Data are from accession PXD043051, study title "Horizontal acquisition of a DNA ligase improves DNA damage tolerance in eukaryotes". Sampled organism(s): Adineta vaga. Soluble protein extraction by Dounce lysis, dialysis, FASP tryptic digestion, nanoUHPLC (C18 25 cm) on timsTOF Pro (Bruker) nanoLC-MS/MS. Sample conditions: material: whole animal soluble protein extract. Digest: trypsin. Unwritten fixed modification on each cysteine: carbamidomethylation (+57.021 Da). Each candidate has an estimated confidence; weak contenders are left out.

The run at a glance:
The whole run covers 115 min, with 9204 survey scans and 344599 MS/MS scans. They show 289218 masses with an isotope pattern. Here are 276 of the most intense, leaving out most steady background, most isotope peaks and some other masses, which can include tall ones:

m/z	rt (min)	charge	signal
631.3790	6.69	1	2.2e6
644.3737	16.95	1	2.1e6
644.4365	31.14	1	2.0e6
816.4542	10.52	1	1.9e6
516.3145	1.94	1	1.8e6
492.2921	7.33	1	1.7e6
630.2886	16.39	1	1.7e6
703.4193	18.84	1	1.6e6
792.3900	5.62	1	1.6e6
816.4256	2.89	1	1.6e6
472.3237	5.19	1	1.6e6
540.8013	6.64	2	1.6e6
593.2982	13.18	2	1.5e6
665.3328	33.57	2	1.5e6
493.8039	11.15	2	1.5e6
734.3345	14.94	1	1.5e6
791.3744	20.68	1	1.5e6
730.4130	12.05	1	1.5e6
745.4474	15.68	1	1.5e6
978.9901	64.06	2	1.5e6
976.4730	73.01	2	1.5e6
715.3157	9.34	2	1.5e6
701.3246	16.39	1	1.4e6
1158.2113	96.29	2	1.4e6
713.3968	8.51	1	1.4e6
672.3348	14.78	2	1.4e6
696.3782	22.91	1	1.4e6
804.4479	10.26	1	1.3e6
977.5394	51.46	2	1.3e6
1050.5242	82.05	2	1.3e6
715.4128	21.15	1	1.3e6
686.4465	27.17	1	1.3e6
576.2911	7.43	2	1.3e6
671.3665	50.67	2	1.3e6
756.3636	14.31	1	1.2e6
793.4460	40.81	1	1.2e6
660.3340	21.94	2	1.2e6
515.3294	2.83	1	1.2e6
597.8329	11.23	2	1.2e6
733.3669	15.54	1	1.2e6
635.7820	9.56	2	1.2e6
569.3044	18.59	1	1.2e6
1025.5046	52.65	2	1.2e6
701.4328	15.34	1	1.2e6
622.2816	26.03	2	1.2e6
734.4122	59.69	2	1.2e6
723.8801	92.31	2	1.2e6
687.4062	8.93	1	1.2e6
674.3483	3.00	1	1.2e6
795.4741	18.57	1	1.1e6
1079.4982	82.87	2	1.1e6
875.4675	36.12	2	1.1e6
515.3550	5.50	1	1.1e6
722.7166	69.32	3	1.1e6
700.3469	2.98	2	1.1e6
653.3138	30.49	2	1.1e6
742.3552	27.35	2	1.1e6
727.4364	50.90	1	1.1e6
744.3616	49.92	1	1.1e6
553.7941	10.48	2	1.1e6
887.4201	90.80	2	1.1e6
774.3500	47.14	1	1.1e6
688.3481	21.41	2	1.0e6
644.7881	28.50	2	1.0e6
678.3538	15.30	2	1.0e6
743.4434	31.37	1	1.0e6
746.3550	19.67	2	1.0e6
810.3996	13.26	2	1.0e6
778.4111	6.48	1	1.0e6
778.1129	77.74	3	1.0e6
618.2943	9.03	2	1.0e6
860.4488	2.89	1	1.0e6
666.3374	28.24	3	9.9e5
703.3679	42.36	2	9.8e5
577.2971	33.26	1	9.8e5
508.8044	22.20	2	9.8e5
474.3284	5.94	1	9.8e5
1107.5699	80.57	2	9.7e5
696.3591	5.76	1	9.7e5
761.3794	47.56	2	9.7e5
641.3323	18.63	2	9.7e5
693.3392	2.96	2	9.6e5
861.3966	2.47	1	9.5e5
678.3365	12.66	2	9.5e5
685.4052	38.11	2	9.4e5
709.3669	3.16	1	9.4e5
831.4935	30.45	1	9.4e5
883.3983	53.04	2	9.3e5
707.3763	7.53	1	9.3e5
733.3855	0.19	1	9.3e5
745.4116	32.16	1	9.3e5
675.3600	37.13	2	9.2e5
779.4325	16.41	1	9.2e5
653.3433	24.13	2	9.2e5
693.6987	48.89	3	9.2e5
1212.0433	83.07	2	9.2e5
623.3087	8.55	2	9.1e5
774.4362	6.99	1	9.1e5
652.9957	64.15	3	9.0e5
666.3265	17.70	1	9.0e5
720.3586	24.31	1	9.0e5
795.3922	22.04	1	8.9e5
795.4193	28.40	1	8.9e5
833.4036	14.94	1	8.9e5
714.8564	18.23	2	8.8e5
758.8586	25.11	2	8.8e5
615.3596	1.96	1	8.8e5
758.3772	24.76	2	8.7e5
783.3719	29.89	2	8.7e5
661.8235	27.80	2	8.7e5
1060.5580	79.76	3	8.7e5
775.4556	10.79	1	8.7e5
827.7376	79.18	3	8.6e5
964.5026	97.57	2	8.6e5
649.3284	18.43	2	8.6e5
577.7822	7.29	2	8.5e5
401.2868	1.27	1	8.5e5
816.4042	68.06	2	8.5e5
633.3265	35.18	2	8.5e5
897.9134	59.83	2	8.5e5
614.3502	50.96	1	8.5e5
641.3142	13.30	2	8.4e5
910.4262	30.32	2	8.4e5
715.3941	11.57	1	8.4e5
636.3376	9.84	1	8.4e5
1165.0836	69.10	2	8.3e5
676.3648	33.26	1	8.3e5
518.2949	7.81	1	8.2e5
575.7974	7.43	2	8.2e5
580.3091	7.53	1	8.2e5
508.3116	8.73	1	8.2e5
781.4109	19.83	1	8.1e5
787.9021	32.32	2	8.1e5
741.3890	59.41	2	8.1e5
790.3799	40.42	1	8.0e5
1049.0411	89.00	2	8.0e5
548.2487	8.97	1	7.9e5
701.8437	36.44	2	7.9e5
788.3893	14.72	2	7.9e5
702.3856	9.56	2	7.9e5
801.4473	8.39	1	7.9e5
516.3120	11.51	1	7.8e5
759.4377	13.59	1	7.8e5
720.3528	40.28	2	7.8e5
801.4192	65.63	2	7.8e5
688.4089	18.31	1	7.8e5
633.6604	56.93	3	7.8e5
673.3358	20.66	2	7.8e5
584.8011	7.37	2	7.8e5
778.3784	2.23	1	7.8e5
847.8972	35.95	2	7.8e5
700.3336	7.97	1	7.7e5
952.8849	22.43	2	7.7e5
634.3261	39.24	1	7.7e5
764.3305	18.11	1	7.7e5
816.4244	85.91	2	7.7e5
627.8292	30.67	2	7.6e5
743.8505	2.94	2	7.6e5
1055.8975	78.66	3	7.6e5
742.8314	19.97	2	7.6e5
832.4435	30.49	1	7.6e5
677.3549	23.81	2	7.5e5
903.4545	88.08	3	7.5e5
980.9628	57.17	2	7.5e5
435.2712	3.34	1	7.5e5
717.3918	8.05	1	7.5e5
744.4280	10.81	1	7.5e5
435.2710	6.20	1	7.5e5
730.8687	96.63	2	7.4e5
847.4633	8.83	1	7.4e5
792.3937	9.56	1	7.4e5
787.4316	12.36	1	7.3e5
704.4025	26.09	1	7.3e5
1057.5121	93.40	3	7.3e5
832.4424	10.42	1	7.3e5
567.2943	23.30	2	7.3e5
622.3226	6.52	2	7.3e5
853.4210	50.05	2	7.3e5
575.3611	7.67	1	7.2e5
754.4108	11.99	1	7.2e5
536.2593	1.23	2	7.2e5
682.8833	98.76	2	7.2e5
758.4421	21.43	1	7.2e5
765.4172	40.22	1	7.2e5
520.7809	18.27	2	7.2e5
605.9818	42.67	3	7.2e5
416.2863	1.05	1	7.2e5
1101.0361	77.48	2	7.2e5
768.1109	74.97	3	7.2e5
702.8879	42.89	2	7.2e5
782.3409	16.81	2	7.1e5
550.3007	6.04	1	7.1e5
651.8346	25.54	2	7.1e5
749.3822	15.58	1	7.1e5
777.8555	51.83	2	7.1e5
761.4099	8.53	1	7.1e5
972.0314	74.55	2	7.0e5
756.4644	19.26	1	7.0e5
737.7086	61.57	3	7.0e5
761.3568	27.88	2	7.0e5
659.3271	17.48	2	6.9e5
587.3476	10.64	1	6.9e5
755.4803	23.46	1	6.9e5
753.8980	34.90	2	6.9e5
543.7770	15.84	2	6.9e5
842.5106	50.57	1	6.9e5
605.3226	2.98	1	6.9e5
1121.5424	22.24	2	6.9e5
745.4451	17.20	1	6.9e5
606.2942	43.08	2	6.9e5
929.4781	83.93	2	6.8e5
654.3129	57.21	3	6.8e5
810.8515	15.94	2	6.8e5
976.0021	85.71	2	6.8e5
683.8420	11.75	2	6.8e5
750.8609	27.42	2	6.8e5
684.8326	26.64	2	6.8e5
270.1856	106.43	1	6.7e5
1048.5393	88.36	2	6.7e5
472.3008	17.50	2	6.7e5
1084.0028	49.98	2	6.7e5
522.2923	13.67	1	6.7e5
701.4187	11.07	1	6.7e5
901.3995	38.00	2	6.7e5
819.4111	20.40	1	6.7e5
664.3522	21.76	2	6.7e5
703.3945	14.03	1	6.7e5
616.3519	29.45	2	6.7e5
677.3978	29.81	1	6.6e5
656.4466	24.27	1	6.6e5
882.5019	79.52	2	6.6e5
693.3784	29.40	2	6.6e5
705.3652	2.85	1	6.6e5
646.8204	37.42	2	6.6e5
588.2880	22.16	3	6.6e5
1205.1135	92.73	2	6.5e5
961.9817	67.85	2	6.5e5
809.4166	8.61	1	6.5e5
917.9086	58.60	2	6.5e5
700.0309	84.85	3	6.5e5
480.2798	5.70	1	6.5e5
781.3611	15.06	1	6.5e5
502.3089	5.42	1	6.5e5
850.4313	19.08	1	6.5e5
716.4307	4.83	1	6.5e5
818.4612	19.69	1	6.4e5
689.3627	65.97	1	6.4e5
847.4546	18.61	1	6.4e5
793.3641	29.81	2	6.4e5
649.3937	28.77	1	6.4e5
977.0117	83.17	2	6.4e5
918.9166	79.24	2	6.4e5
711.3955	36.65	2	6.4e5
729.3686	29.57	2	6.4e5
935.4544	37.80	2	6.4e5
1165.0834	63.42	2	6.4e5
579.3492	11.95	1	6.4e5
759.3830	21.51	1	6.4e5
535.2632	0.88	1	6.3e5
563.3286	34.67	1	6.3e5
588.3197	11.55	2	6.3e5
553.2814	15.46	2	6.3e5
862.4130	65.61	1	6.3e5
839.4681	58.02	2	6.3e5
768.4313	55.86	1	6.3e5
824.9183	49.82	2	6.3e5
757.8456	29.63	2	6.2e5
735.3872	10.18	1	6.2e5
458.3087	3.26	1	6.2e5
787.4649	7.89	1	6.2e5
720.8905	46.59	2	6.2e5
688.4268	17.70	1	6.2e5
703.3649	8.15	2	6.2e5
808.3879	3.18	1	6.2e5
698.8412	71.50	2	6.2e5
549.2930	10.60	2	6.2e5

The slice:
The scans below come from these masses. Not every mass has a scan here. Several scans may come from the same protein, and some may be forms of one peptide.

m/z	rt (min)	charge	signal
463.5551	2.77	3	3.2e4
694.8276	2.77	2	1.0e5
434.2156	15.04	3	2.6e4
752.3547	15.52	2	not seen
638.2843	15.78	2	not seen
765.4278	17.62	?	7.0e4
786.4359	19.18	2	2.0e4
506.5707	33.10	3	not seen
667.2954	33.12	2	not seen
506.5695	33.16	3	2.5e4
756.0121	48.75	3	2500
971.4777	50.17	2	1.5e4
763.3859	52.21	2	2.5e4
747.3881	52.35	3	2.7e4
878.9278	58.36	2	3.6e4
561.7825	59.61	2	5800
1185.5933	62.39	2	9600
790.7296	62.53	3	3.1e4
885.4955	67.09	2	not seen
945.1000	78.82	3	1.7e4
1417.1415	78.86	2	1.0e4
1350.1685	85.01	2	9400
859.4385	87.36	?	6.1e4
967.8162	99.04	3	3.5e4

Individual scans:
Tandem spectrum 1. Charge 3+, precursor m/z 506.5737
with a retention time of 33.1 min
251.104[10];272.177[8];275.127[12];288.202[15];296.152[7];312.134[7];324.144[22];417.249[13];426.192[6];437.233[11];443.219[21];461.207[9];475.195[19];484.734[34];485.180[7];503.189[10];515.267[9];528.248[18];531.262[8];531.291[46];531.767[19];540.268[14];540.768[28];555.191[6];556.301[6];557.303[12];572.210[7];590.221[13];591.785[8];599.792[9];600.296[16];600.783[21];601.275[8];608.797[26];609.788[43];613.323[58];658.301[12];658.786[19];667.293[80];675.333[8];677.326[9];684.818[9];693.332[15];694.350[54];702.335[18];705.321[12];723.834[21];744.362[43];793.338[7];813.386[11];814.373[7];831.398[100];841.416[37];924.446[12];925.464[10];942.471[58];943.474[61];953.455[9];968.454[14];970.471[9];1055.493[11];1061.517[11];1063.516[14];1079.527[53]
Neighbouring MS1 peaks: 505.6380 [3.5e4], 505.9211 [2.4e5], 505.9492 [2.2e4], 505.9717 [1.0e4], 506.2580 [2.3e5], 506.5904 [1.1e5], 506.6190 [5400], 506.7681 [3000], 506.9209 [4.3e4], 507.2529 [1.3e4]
Top candidate: ALDYSHSMGIMHR
Match probability: 99%
Assignments: [(443.22, "y3"), (556.30, "y4"), (613.32, "y5"), (744.36, "y6"), (831.40, "y7"), (968.45, "y8"), (484.73, "y8(2+)"), (1055.49, "y9"), (528.25, "y9(2+)"), (667.29, "y11(2+)"), (723.83, "y12(2+)"), (426.19, "y3-17"), (813.39, "y7-18"), (814.37, "y7-17"), (658.79, "y11-17(2+)"), (475.20, "internal-YSHS"), (503.19, "internal-DYSH")]

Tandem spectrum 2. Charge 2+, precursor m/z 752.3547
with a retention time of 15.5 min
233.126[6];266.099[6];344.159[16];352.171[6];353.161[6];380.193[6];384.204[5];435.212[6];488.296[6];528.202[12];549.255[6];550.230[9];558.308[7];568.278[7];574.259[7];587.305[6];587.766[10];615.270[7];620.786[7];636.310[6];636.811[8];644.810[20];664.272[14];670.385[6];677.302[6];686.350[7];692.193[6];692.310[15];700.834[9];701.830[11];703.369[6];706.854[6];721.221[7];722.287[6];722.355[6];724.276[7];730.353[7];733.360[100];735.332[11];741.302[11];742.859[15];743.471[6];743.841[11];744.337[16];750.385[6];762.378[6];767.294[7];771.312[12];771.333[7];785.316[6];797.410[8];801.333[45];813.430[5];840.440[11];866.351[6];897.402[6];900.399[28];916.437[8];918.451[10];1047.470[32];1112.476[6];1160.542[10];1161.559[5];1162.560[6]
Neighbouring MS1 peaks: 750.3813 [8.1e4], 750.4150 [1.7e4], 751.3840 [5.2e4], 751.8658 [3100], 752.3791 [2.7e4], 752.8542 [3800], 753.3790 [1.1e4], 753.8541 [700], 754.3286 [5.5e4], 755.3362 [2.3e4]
Top candidate: TNQLFVHDNCQK
Match probability: 99%
Assignments: [(664.27, "y5"), (801.33, "y6"), (900.40, "y7"), (1047.47, "y8"), (1160.54, "y9"), (644.81, "y10(2+)"), (701.83, "y11(2+)"), (344.16, "b3"), (703.37, "b6"), (840.44, "b7"), (615.27, "b10(2+)"), (686.35, "b6-17"), (743.84, "p-17(2+)"), (384.20, "internal-FVH"), (744.34, "p-17(2+)+i")]

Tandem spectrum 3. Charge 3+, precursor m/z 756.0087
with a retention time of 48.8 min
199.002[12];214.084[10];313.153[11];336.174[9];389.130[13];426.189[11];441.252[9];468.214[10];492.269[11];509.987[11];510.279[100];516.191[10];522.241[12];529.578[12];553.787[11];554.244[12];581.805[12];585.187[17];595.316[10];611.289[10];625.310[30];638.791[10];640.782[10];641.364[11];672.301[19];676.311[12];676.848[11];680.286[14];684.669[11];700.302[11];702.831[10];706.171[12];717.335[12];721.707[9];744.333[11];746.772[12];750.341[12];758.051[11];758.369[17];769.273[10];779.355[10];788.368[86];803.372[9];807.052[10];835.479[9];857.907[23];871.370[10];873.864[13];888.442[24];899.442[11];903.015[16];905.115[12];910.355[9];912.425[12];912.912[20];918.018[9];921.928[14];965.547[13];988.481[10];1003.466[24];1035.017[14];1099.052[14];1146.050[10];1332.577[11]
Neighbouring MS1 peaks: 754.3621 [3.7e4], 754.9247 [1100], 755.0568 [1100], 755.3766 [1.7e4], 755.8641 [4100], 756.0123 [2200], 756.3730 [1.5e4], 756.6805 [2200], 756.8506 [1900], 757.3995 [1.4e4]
Top candidate: GGFYQFYKDDGTVYDPHTR
Match probability: 90%
Assignments: [(510.28, "y4"), (625.31, "y5"), (313.15, "y5(2+)"), (788.37, "y6"), (988.48, "y8"), (700.30, "b6"), (492.27, "y4-18"), (912.43, "y15-18(2+)"), (912.91, "y15-17(2+)"), (750.34, "p-17(3+)"), (389.13, "internal-DDGT")]

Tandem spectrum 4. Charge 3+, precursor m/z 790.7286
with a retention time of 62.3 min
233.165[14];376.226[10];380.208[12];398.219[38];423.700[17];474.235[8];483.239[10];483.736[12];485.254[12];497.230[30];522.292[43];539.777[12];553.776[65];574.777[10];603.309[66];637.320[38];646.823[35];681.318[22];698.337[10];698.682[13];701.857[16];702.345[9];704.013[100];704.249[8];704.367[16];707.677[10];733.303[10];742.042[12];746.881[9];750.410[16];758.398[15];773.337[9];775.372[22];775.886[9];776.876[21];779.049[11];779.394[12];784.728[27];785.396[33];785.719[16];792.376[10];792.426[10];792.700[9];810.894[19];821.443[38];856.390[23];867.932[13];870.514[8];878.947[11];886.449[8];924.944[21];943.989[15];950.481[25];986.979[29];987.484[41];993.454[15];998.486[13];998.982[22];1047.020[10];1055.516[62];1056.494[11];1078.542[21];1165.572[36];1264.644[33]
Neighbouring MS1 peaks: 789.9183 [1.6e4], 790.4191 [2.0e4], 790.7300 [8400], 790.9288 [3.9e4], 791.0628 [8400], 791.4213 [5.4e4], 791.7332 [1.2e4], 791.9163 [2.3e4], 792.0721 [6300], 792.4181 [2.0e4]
Top candidate: FIHSENQHLVSQEALDFLDK
Match probability: 50%
Also possible: FLHSENQHLVSQEALDFLDK [50%]
I/L variants: identical fragment masses.
Assignments (top candidate): [(522.29, "y4"), (637.32, "y5"), (750.41, "y6"), (821.44, "y7"), (950.48, "y8"), (1078.54, "y9"), (539.78, "y9(2+)"), (1165.57, "y10"), (1264.64, "y11"), (878.95, "y15(2+)"), (986.98, "y17(2+)"), (1055.52, "y18(2+)"), (704.01, "y18(3+)"), (398.22, "b3"), (485.25, "b4"), (856.39, "b7"), (993.45, "b8"), (497.23, "b8(2+)"), (553.78, "b9(2+)"), (603.31, "b10(2+)"), (646.82, "b11(2+)"), (775.37, "b13(2+)"), (810.89, "b14(2+)"), (924.94, "b16(2+)"), (998.49, "b17(2+)"), (574.78, "y10-17(2+)"), (380.21, "b3-18"), (701.86, "b12-18(2+)"), (702.35, "b12-17(2+)"), (233.17, "a2"), (784.73, "p-18(3+)"), (987.48, "y17(2+)+i"), (998.98, "b17(2+)+i")]

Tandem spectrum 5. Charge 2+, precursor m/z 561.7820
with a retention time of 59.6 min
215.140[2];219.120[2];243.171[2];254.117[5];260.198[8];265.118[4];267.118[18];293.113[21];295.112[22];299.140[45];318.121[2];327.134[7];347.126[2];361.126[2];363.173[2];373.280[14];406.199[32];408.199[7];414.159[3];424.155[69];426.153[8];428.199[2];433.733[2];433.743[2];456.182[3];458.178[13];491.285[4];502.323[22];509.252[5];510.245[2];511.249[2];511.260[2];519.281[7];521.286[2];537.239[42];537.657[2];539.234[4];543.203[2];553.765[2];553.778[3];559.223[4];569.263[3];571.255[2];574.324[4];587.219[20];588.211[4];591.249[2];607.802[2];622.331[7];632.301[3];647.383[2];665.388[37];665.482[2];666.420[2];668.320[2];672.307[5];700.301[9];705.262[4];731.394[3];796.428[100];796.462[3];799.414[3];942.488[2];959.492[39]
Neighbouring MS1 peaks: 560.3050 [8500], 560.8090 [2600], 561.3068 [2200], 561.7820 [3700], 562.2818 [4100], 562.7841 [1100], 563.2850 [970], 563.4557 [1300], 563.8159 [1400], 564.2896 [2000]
Top candidate: YYMYELLK
Match probability: 99%
Assignments: [(260.20, "y2"), (373.28, "y3"), (502.32, "y4"), (665.39, "y5"), (796.43, "y6"), (959.49, "y7"), (327.13, "b2"), (458.18, "b3"), (243.17, "y2-17"), (647.38, "y5-18"), (299.14, "a2"), (265.12, "internal-YE-28"), (267.12, "internal-YM-28"), (293.11, "internal-YE"), (295.11, "internal-YM"), (406.20, "internal-YEL"), (424.16, "internal-MYE"), (519.28, "internal-YELL"), (537.24, "internal-MYEL"), (587.22, "internal-YMYE")]

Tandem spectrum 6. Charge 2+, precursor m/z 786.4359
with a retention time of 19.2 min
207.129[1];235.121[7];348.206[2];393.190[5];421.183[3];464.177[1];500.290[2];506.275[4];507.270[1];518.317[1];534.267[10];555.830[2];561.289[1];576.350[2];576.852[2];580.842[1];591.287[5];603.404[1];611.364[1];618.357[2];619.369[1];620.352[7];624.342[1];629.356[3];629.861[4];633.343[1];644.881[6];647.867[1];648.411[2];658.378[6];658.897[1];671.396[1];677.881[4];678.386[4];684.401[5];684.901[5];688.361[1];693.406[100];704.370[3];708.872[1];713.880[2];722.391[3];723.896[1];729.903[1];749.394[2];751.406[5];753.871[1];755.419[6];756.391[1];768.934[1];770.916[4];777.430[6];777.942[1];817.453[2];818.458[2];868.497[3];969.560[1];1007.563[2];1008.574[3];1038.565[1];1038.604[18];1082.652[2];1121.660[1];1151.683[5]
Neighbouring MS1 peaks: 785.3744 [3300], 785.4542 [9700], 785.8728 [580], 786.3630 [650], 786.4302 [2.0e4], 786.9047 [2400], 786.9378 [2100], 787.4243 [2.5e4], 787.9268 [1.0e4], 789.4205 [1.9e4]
Top candidate: no reliable match

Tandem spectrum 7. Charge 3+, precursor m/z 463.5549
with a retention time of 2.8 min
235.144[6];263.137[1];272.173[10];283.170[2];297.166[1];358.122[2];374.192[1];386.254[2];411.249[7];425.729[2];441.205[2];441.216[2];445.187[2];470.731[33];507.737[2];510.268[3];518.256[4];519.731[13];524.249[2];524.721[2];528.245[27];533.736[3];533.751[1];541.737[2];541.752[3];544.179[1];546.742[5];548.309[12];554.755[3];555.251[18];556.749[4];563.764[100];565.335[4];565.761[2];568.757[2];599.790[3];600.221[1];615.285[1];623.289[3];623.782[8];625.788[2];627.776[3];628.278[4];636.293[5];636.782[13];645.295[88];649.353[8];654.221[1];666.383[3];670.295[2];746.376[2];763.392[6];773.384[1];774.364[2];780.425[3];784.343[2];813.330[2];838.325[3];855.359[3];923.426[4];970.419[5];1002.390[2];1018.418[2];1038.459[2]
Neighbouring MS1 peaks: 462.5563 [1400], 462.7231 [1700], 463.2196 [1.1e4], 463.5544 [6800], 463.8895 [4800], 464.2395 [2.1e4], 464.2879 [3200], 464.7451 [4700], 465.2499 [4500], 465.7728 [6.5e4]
Top candidate: VYADCNTHRPR
Match probability: 99%
Assignments: [(272.17, "y2"), (565.34, "y4"), (283.17, "y4(2+)"), (666.38, "y5"), (780.43, "y6"), (470.73, "y7(2+)"), (528.25, "y8(2+)"), (563.76, "y9(2+)"), (645.30, "y10(2+)"), (263.14, "b2"), (411.25, "y3-17"), (548.31, "y4-17"), (649.35, "y5-17"), (763.39, "y6-17"), (923.43, "y7-17"), (1038.46, "y8-17"), (519.73, "y8-17(2+)"), (554.76, "y9-18(2+)"), (555.25, "y9-17(2+)"), (636.29, "y10-18(2+)"), (636.78, "y10-17(2+)"), (235.14, "a2")]

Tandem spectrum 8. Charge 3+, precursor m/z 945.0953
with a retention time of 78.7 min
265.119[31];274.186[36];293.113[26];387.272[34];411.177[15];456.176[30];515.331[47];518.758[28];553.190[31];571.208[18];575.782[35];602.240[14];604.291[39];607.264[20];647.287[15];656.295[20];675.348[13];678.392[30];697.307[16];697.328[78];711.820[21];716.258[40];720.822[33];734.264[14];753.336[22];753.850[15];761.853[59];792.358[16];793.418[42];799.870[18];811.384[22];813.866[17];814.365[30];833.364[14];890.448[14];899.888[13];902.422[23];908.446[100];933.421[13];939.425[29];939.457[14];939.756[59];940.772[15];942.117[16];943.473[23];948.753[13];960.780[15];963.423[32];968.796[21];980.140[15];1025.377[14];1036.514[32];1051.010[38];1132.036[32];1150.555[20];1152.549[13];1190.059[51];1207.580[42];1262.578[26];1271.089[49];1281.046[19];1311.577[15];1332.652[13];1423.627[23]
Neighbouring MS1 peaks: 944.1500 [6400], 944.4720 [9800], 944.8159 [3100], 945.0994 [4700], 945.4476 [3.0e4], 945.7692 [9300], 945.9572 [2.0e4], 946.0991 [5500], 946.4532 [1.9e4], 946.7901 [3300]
Top candidate: EYYDYELHVVEWGNQDDYQIVR
Match probability: 99%
Assignments: [(274.19, "y2"), (387.27, "y3"), (515.33, "y4"), (678.39, "y5"), (793.42, "y6"), (908.45, "y7"), (1036.51, "y8"), (518.76, "y8(2+)"), (1150.56, "y9"), (575.78, "y9(2+)"), (1207.58, "y10"), (604.29, "y10(2+)"), (697.33, "y11(2+)"), (761.85, "y12(2+)"), (811.38, "y13(2+)"), (1132.04, "y18(2+)"), (1271.09, "y20(2+)"), (293.11, "b2"), (456.18, "b3"), (571.21, "b4"), (734.26, "b5"), (1311.58, "b10"), (656.30, "b10(2+)"), (720.82, "b11(2+)"), (813.87, "b12(2+)"), (963.42, "b15(2+)"), (890.45, "y7-18"), (753.34, "y12-17(2+)"), (1262.58, "y20-17(2+)"), (553.19, "b4-18"), (716.26, "b5-18"), (647.29, "b10-18(2+)"), (711.82, "b11-18(2+)"), (833.36, "b13-18(2+)"), (265.12, "a2"), (939.43, "p-17(3+)"), (814.37, "b12(2+)+i"), (939.76, "p-17(3+)+i")]

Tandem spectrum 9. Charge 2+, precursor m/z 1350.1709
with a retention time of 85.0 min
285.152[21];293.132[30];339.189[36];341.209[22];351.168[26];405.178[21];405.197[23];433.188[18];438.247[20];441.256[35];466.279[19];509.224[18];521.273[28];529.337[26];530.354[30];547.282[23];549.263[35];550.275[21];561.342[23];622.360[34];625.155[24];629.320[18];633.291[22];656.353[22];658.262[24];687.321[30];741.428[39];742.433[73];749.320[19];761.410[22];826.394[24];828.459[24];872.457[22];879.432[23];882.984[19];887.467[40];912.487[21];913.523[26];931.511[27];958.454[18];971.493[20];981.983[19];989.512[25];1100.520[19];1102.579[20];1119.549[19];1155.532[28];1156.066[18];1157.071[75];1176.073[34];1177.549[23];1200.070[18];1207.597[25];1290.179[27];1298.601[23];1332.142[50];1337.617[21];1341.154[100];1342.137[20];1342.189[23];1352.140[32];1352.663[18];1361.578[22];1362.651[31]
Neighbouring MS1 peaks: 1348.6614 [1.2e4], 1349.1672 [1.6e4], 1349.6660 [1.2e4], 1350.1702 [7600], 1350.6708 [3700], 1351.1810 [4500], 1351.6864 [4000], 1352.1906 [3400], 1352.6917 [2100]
Top candidate: no reliable match

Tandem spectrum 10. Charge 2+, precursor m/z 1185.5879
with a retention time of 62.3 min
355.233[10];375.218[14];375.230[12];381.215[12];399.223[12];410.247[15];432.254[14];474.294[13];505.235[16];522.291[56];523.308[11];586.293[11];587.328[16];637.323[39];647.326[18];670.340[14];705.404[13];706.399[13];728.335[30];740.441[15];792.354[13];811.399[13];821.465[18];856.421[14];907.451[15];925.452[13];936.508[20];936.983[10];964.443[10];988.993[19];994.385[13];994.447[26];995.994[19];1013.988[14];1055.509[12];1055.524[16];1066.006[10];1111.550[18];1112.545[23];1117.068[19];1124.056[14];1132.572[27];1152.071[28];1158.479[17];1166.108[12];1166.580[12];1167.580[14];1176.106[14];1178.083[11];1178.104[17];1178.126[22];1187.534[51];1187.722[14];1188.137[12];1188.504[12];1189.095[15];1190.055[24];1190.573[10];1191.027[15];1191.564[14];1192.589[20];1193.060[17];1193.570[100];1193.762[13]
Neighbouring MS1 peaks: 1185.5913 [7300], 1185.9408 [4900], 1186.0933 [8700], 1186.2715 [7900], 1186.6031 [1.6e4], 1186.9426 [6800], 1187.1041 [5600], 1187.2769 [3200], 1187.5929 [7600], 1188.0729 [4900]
Top candidate: FIHSENQHLVSQEALDFLDK
Match probability: 45%
Also possible: FLHSENQHLVSQEALDFLDK [45%]
I/L variants: identical fragment masses.
Assignments (top candidate): [(375.22, "y3"), (522.29, "y4"), (637.32, "y5"), (1055.51, "y18(2+)"), (728.34, "b6"), (1112.55, "b19(2+)")]

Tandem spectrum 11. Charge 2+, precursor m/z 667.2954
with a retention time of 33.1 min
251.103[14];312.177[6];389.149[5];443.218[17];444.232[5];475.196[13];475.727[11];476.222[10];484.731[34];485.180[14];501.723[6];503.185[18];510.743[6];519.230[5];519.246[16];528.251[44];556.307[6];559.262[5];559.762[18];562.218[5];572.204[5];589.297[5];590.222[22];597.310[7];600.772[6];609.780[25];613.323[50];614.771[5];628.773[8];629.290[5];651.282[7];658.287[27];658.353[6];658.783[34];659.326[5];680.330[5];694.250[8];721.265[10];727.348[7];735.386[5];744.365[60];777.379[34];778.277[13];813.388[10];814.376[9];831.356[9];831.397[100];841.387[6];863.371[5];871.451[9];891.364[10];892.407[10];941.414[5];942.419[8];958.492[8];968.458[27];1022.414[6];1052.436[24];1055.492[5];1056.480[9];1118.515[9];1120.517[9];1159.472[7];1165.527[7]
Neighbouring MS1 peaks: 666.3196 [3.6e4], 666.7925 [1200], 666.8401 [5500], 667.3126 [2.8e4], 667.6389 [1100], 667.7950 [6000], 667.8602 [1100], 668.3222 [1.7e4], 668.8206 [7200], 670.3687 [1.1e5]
Relative to scan 1, this peptide measures about 184.12 Da lighter. The peaks in common include scan 1's y4, y5, y6, y7, y8, y8(2+), y9 and y9(2+).
Top candidate: DYSHSMGIMHR
Match probability: 99%
Assignments: [(312.18, "y2"), (443.22, "y3"), (556.31, "y4"), (613.32, "y5"), (744.37, "y6"), (831.40, "y7"), (968.46, "y8"), (484.73, "y8(2+)"), (1055.49, "y9"), (528.25, "y9(2+)"), (609.78, "y10(2+)"), (503.19, "b4"), (590.22, "b5"), (721.27, "b6"), (778.28, "b7"), (891.36, "b8"), (1022.41, "b9"), (1159.47, "b10"), (727.35, "y6-17"), (813.39, "y7-18"), (814.38, "y7-17"), (475.73, "y8-18(2+)"), (476.22, "y8-17(2+)"), (519.25, "y9-18(2+)"), (600.77, "y10-18(2+)"), (485.18, "b4-18"), (572.20, "b5-18"), (251.10, "a2"), (475.20, "a4"), (863.37, "a8"), (658.29, "p-18(2+)"), (658.78, "p-17(2+)")]

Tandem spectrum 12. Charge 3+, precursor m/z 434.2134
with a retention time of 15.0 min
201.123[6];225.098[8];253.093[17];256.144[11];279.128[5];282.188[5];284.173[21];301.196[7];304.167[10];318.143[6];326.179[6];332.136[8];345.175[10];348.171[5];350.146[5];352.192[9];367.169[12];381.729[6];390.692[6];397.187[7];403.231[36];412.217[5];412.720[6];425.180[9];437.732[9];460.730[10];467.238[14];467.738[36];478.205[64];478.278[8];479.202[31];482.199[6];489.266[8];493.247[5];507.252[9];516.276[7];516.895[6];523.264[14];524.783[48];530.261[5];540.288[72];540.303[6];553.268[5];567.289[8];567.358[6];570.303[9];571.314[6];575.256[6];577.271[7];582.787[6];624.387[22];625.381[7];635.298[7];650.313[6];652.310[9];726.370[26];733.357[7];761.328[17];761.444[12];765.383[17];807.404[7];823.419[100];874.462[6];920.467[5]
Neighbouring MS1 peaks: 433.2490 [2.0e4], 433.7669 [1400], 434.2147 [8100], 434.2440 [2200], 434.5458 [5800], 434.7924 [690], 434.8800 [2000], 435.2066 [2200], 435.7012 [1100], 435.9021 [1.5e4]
Top candidate: HDPQPWHVER
Match probability: 99%
Assignments: [(403.23, "y3"), (540.29, "y4"), (726.37, "y5"), (823.42, "y6"), (412.22, "y6(2+)"), (253.09, "b2"), (350.15, "b3"), (478.21, "b4"), (575.26, "b5"), (761.33, "b6"), (523.26, "y4-17"), (467.24, "y7-18(2+)"), (332.14, "b3-18"), (279.13, "b5-18(2+)"), (225.10, "a2")]

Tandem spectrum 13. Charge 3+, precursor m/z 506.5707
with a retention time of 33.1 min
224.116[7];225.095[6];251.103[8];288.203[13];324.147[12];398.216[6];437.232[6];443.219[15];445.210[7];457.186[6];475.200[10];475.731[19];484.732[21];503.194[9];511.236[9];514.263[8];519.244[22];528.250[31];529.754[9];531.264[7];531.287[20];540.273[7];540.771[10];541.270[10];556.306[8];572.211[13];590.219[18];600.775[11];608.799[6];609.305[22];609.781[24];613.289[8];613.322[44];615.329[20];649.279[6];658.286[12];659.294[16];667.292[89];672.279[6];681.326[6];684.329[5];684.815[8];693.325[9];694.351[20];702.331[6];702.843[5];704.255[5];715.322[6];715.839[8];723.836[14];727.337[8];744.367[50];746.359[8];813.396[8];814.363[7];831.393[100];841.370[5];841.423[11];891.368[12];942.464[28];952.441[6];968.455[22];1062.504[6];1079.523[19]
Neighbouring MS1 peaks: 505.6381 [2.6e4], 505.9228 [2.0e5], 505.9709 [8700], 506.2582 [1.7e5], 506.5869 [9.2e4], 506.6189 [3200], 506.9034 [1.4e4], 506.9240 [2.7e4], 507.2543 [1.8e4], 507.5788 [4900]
Same precursor as scan 1 and at about the same time. Recurring here: scan 1's y5, y6, y7, y8, y8(2+), y9(2+), y11(2+) and y12(2+).
Top candidate: ALDYSHSMGIMHR
Match probability: 99%
Assignments: [(443.22, "y3"), (556.31, "y4"), (613.32, "y5"), (744.37, "y6"), (831.39, "y7"), (968.46, "y8"), (484.73, "y8(2+)"), (528.25, "y9(2+)"), (609.78, "y10(2+)"), (667.29, "y11(2+)"), (723.84, "y12(2+)"), (727.34, "y6-17"), (813.40, "y7-18"), (814.36, "y7-17"), (475.73, "y8-18(2+)"), (519.24, "y9-18(2+)"), (600.78, "y10-18(2+)"), (658.29, "y11-18(2+)"), (715.32, "y12-17(2+)"), (445.21, "b4-18"), (251.10, "internal-YS")]

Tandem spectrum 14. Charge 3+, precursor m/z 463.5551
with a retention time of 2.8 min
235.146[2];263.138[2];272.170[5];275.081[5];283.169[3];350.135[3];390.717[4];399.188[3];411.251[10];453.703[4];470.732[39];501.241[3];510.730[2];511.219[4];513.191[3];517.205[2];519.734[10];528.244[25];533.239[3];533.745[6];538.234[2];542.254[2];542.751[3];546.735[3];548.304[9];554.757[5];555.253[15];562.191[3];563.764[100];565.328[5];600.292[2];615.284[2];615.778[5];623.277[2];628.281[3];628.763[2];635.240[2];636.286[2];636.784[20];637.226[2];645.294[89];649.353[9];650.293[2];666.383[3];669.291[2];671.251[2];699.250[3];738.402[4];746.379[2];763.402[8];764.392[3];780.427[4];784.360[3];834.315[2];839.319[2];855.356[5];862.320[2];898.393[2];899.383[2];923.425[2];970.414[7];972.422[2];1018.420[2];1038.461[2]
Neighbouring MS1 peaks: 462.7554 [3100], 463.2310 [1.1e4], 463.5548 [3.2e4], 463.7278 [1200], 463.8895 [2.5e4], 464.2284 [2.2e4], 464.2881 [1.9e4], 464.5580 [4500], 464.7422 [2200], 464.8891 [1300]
The same precursor as scan 7 and at about the same time. The peaks in common include that scan's y4, y4(2+), y5, y6, y7(2+), y8(2+), y9(2+) and y10(2+).
Top candidate: VYADCNTHRPR
Match probability: 99%
Assignments: [(272.17, "y2"), (565.33, "y4"), (283.17, "y4(2+)"), (666.38, "y5"), (780.43, "y6"), (390.72, "y6(2+)"), (470.73, "y7(2+)"), (528.24, "y8(2+)"), (563.76, "y9(2+)"), (645.29, "y10(2+)"), (263.14, "b2"), (411.25, "y3-17"), (548.30, "y4-17"), (649.35, "y5-17"), (763.40, "y6-17"), (923.43, "y7-17"), (1038.46, "y8-17"), (519.73, "y8-17(2+)"), (554.76, "y9-18(2+)"), (555.25, "y9-17(2+)"), (636.29, "y10-18(2+)"), (636.78, "y10-17(2+)"), (235.15, "a2"), (275.08, "internal-CN"), (350.14, "internal-YAD"), (513.19, "internal-CNTH")]

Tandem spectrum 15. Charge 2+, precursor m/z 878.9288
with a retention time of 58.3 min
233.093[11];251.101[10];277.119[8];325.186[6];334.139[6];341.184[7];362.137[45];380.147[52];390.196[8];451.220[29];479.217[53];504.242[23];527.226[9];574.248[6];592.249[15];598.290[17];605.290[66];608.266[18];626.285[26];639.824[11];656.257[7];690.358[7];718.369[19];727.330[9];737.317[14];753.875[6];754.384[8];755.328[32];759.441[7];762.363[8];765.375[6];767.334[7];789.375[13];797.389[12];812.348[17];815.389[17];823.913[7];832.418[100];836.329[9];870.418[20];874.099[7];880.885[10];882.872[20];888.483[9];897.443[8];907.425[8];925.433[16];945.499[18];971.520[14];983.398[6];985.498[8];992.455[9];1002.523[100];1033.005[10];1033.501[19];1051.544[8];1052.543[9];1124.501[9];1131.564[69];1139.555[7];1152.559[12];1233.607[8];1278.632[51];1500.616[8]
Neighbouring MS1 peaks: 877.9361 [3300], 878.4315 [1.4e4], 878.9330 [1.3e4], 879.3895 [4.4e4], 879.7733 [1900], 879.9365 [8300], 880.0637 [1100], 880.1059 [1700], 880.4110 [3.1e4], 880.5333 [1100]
Top candidate: YSEVFEGINITNNEK
Match probability: 99%
Assignments: [(390.20, "y3"), (504.24, "y4"), (605.29, "y5"), (718.37, "y6"), (832.42, "y7"), (945.50, "y8"), (1002.52, "y9"), (1131.56, "y10"), (1278.63, "y11"), (639.82, "y11(2+)"), (753.88, "y13(2+)"), (797.39, "y14(2+)"), (251.10, "b2"), (380.15, "b3"), (479.22, "b4"), (626.29, "b5"), (755.33, "b6"), (812.35, "b7"), (925.43, "b8"), (1152.56, "b10"), (815.39, "y7-17"), (985.50, "y9-17"), (233.09, "b2-18"), (362.14, "b3-18"), (608.27, "b5-18"), (737.32, "b6-18"), (907.43, "b8-18"), (451.22, "a4"), (598.29, "a5"), (727.33, "a6"), (897.44, "a8"), (870.42, "p-17(2+)"), (277.12, "internal-FE"), (334.14, "internal-FEG")]

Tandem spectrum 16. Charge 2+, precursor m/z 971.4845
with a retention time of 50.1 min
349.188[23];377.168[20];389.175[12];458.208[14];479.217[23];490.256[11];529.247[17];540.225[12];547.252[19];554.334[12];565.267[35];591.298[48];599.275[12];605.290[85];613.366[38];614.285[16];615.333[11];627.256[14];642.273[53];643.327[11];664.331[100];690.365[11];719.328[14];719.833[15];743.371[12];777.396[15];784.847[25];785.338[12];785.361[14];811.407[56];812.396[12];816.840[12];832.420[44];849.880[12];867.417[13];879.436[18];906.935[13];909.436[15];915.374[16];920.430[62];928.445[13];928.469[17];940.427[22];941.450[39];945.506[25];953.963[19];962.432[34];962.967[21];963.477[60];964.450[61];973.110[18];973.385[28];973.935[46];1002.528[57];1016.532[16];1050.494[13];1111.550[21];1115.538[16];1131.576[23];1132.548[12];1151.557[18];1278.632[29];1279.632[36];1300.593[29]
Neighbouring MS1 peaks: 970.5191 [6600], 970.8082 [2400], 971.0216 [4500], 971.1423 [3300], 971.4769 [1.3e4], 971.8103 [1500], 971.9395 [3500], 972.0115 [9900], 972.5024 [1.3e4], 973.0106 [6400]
Against scan 15, the neutral mass is about 185.11 Da heavier. Shared peaks include that scan's y5, y7, y8, y9, y10 and y11. Shifted by that mass: that scan's b3 to 565.27 (b5 here), b4 to 664.33 (b6 here), b5 to 811.41 (b7 here), b6 to 940.43 (b8 here).
Top candidate: GKYSEVFEGINITNNEK
Match probability: 99%
Assignments: [(605.29, "y5"), (832.42, "y7"), (945.51, "y8"), (1002.53, "y9"), (1131.58, "y10"), (1278.63, "y11"), (349.19, "b3"), (565.27, "b5"), (664.33, "b6"), (811.41, "b7"), (940.43, "b8"), (928.47, "y8-17"), (547.25, "b5-18"), (962.97, "p-17(2+)"), (479.22, "internal-YSEV"), (1279.63, "y11+i")]
Probable co-eluting peptide: LMEMHGESYSSVTVDEK, 2+, precursor 971.43. Ions: y4 490.26, y5 591.30, b5 642.27, y6 690.37, b8 915.37, y12 1300.59

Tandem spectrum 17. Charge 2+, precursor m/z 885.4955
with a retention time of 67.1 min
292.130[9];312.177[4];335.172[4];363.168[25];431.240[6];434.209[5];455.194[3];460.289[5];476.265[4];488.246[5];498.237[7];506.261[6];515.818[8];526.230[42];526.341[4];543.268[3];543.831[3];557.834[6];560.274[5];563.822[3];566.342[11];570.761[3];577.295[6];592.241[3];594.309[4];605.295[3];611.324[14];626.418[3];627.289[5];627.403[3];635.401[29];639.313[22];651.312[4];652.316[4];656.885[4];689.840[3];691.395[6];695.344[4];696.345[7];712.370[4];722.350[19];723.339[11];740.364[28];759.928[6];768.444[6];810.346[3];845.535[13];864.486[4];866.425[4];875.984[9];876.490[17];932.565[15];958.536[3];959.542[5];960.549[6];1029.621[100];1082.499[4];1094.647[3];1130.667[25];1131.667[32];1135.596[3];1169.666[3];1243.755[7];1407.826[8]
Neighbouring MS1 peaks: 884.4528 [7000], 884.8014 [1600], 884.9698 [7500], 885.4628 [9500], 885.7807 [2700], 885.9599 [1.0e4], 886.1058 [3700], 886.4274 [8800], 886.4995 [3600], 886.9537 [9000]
Top candidate: unknown
Some peaks fit a peptide that may have been co-isolated: AYQYLTPSPIPLLHR, 2+, precursor 884.99. Ions: y2 312.18, b3 363.17, b4 526.23, y5 635.40, b5 639.31, b6 740.36, y7 845.54, y8 932.57, y9 1029.62, y10 1130.67, y11 1243.76

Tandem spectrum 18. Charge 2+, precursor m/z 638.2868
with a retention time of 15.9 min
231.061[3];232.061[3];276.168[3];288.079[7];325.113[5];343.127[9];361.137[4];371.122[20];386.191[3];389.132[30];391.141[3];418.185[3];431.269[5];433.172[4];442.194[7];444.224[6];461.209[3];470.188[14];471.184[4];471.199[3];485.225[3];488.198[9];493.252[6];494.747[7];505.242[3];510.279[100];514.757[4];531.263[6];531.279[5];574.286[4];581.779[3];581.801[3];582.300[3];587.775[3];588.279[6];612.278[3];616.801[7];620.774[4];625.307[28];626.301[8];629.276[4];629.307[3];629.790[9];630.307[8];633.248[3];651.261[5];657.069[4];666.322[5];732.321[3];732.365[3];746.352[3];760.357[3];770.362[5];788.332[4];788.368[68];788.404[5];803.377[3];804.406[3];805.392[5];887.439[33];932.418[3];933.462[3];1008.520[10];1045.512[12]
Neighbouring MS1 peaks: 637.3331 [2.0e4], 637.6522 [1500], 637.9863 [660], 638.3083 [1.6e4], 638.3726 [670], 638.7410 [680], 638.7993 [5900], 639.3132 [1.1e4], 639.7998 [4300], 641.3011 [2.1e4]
Compared with scan 3, the neutral mass is about 990.45 Da lighter. The peaks in common include that scan's y4, y5 and y6.
Top candidate: DDGTVYDPHTR
Match probability: 99%
Assignments: [(276.17, "y2"), (510.28, "y4"), (625.31, "y5"), (788.37, "y6"), (887.44, "y7"), (444.22, "y7(2+)"), (494.75, "y8(2+)"), (1045.51, "y9"), (231.06, "b2"), (288.08, "b3"), (389.13, "b4"), (488.20, "b5"), (651.26, "b6"), (493.25, "y4-17"), (770.36, "y6-18"), (371.12, "b4-18"), (470.19, "b5-18"), (633.25, "b6-18"), (361.14, "a4"), (629.28, "p-18(2+)")]

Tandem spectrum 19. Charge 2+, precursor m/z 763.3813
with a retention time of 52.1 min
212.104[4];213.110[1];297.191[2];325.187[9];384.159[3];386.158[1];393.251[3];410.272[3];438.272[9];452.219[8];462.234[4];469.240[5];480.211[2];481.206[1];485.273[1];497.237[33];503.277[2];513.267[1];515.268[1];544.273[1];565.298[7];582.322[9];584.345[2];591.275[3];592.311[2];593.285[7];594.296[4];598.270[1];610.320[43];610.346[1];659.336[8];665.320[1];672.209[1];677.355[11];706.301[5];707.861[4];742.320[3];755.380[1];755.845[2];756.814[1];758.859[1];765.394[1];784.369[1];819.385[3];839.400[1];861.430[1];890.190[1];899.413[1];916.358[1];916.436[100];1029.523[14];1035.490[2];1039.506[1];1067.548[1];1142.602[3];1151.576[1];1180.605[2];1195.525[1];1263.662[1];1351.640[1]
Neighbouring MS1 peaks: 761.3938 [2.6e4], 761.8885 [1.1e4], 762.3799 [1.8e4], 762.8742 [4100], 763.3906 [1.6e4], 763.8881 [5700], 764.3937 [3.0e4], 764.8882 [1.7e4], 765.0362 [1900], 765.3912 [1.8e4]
Top candidate: TFTFLPDINNTDK
Match probability: 80%
Assignments: [(591.28, "y5"), (819.39, "y7"), (916.44, "y8"), (1029.52, "y9"), (515.27, "y9(2+)"), (497.24, "b4"), (610.32, "b5"), (899.41, "y8-17"), (592.31, "b5-18")]

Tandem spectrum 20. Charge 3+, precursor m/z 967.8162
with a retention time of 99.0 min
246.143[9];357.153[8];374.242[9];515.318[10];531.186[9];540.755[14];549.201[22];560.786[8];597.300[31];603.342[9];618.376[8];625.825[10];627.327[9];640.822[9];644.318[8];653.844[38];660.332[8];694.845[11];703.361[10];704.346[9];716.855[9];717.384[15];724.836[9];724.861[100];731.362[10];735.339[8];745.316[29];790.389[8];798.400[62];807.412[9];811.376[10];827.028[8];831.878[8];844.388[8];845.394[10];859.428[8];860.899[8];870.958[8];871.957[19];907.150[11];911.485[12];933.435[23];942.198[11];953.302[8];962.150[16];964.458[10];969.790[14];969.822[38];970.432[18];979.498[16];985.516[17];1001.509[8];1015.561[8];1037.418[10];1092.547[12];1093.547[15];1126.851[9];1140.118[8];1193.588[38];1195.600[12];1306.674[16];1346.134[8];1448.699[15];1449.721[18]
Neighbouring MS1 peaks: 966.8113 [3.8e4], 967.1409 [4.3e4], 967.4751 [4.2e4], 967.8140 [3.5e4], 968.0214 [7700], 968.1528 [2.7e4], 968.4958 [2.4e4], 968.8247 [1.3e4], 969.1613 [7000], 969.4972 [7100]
Top candidate: no peptide assigned

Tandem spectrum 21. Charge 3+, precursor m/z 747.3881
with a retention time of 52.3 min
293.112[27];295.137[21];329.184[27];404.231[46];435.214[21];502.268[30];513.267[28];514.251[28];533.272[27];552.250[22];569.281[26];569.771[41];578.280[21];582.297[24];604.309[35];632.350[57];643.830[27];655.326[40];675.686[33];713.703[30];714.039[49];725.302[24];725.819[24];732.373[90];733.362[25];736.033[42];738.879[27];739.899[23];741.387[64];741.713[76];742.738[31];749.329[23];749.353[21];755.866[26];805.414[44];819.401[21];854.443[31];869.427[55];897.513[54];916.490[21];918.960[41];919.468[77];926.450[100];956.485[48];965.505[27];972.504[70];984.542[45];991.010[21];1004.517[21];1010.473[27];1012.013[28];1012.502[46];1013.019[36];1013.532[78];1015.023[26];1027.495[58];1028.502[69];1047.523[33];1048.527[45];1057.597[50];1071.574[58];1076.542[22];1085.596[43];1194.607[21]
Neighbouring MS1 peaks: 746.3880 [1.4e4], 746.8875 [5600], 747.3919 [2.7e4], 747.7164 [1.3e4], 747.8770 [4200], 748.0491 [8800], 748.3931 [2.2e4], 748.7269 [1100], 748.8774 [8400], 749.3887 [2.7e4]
Top candidate: TNIFRPWGIQTGHQAEWAK
Match probability: 99%
Assignments: [(404.23, "y3"), (533.27, "y4"), (604.31, "y5"), (732.37, "y6"), (869.43, "y7"), (435.21, "y7(2+)"), (926.45, "y8"), (1027.50, "y9"), (514.25, "y9(2+)"), (578.28, "y10(2+)"), (956.49, "y16(2+)"), (1013.02, "y17(2+)"), (675.69, "y17(3+)"), (713.70, "y18(3+)"), (329.18, "b3"), (632.35, "b5"), (972.50, "b8"), (1085.60, "b9"), (854.44, "b15(2+)"), (918.96, "b16(2+)"), (1012.01, "b17(2+)"), (1047.52, "b18(2+)"), (1010.47, "y9-17"), (569.28, "y10-18(2+)"), (569.77, "y10-17(2+)"), (1004.52, "y17-17(2+)"), (1057.60, "a9"), (741.39, "p-18(3+)"), (741.71, "p-17(3+)"), (714.04, "y18(3+)+i"), (919.47, "b16(2+)+i"), (1028.50, "y9+i")]

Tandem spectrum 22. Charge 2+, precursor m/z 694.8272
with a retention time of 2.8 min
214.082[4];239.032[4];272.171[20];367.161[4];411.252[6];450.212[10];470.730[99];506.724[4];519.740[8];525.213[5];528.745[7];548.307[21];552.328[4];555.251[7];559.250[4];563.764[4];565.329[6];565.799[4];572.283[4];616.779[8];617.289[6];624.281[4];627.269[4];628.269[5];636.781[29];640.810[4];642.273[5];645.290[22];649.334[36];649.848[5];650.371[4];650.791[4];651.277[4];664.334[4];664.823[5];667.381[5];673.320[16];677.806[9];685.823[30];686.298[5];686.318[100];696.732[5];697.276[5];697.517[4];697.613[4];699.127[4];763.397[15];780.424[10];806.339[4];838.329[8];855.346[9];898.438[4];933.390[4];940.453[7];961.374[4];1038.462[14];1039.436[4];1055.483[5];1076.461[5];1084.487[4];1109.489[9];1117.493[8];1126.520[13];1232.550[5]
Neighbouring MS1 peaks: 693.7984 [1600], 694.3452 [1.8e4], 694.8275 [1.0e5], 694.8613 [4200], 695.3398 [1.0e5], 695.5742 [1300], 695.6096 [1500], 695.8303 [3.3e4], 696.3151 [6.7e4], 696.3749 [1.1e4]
Same neutral mass as scan 7, at another charge and at about the same time. The peaks in common include scan 7's y2, y4, y6, y7(2+), y9(2+) and y10(2+).
Top candidate: VYADCNTHRPR
Match probability: 99%
Assignments: [(272.17, "y2"), (565.33, "y4"), (780.42, "y6"), (940.45, "y7"), (470.73, "y7(2+)"), (1055.48, "y8"), (1126.52, "y9"), (563.76, "y9(2+)"), (645.29, "y10(2+)"), (961.37, "b8"), (1117.49, "b9"), (559.25, "b9(2+)"), (411.25, "y3-17"), (548.31, "y4-17"), (763.40, "y6-17"), (1038.46, "y8-17"), (519.74, "y8-17(2+)"), (1109.49, "y9-17"), (555.25, "y9-17(2+)"), (636.78, "y10-17(2+)"), (933.39, "a8"), (685.82, "p-18(2+)"), (686.32, "p-17(2+)")]

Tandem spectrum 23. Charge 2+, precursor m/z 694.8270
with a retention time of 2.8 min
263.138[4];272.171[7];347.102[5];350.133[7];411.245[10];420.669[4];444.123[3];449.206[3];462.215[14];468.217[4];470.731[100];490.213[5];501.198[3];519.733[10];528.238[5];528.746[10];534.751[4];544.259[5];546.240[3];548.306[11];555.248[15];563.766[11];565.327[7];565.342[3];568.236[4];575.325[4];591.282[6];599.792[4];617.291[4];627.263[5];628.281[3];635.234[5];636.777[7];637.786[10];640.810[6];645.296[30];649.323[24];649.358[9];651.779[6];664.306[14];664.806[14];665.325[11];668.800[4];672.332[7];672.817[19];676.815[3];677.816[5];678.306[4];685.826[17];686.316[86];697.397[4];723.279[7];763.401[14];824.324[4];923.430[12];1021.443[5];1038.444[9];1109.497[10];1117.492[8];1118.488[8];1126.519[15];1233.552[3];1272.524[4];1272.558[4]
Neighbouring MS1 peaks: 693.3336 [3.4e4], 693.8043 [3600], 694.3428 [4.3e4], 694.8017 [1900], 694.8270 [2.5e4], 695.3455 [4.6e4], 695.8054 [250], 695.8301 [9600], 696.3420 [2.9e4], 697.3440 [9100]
Same precursor as scan 22 and at about the same time. Recurring here: that scan's b9, y2, y4, y7(2+), y9, y9(2+) and y10(2+).
Top candidate: VYADCNTHRPR
Match probability: 99%
Assignments: [(272.17, "y2"), (565.33, "y4"), (470.73, "y7(2+)"), (528.24, "y8(2+)"), (1126.52, "y9"), (563.77, "y9(2+)"), (645.30, "y10(2+)"), (263.14, "b2"), (449.21, "b4"), (723.28, "b6"), (824.32, "b7"), (1117.49, "b9"), (411.25, "y3-17"), (548.31, "y4-17"), (649.36, "y5-17"), (763.40, "y6-17"), (923.43, "y7-17"), (462.22, "y7-17(2+)"), (1038.44, "y8-17"), (519.73, "y8-17(2+)"), (1109.50, "y9-17"), (555.25, "y9-17(2+)"), (1272.56, "y10-17"), (636.78, "y10-17(2+)"), (685.83, "p-18(2+)"), (686.32, "p-17(2+)"), (347.10, "internal-ADC"), (350.13, "internal-YAD"), (1118.49, "b9+i")]

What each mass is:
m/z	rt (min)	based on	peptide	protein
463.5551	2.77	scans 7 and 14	VYADCNTHRPR	non-specific serine/threonine protein kinase (A0A814I5R6)
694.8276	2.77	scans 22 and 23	VYADCNTHRPR	non-specific serine/threonine protein kinase (A0A814I5R6)
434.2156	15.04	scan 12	HDPQPWHVER	N-acylglucosamine 2-epimerase (A0A815PQB4)
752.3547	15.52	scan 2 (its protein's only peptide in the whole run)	TNQLFVHDNCQK	Uncharacterized protein (A0A814SZ35) (rests on one peptide)
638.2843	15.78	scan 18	DDGTVYDPHTR	N-acylglucosamine 2-epimerase (A0A815PQB4)
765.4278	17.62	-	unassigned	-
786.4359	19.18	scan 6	unassigned	-
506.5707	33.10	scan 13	ALDYSHSMGIMHR	a variant or close relative of non-specific serine/threonine protein kinase (A0A814I5R6)
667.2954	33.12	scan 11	DYSHSMGIMHR	a variant or close relative of non-specific serine/threonine protein kinase (A0A814I5R6)
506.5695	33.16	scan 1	ALDYSHSMGIMHR	a variant or close relative of non-specific serine/threonine protein kinase (A0A814I5R6)
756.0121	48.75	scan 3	GGFYQFYKDDGTVYDPHTR	N-acylglucosamine 2-epimerase (A0A815PQB4)
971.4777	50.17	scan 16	GKYSEVFEGINITNNEK	non-specific serine/threonine protein kinase (A0A814I5R6)
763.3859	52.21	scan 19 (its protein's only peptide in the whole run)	TFTFLPDINNTDK (uncertain)	ADP ribosyltransferase domain-containing protein (A0A818XTG8), if the peptide is right (rests on one peptide)
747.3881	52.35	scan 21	TNIFRPWGIQTGHQAEWAK	N-acylglucosamine 2-epimerase (A0A815PQB4)
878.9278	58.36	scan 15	YSEVFEGINITNNEK	non-specific serine/threonine protein kinase (A0A814I5R6)
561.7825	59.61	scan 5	YYMYELLK	a variant or close relative of non-specific serine/threonine protein kinase (A0A814I5R6)
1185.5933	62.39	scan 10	FIHSENQHLVSQEALDFLDK (I or L uncertain)	a variant or close relative of non-specific serine/threonine protein kinase (A0A814I5R6)
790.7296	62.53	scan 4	FIHSENQHLVSQEALDFLDK (I or L uncertain)	a variant or close relative of non-specific serine/threonine protein kinase (A0A814I5R6)
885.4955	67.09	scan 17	unassigned	-
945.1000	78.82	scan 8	EYYDYELHVVEWGNQDDYQIVR	non-specific serine/threonine protein kinase (A0A814I5R6)
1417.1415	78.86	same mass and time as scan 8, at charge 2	EYYDYELHVVEWGNQDDYQIVR	non-specific serine/threonine protein kinase (A0A814I5R6)
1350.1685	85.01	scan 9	unassigned	-
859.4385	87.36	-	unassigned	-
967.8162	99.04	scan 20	unassigned	-

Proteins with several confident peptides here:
- Scans 1, 4, 5, 7, 8, 10, 11, 13, 14, 15, 16, 22 and 23: 8 peptides of non-specific serine/threonine protein kinase (EDS130_LOCUS15796, A0A814I5R6, Adineta ricciae) or of its close relatives.
- Scans 3, 12, 18 and 21: 4 peptides of N-acylglucosamine 2-epimerase (EDS130_LOCUS6683, A0A815PQB4, Adineta ricciae). These scans cover residues 28-46, 233-251 and 259-268 of its 389 residues.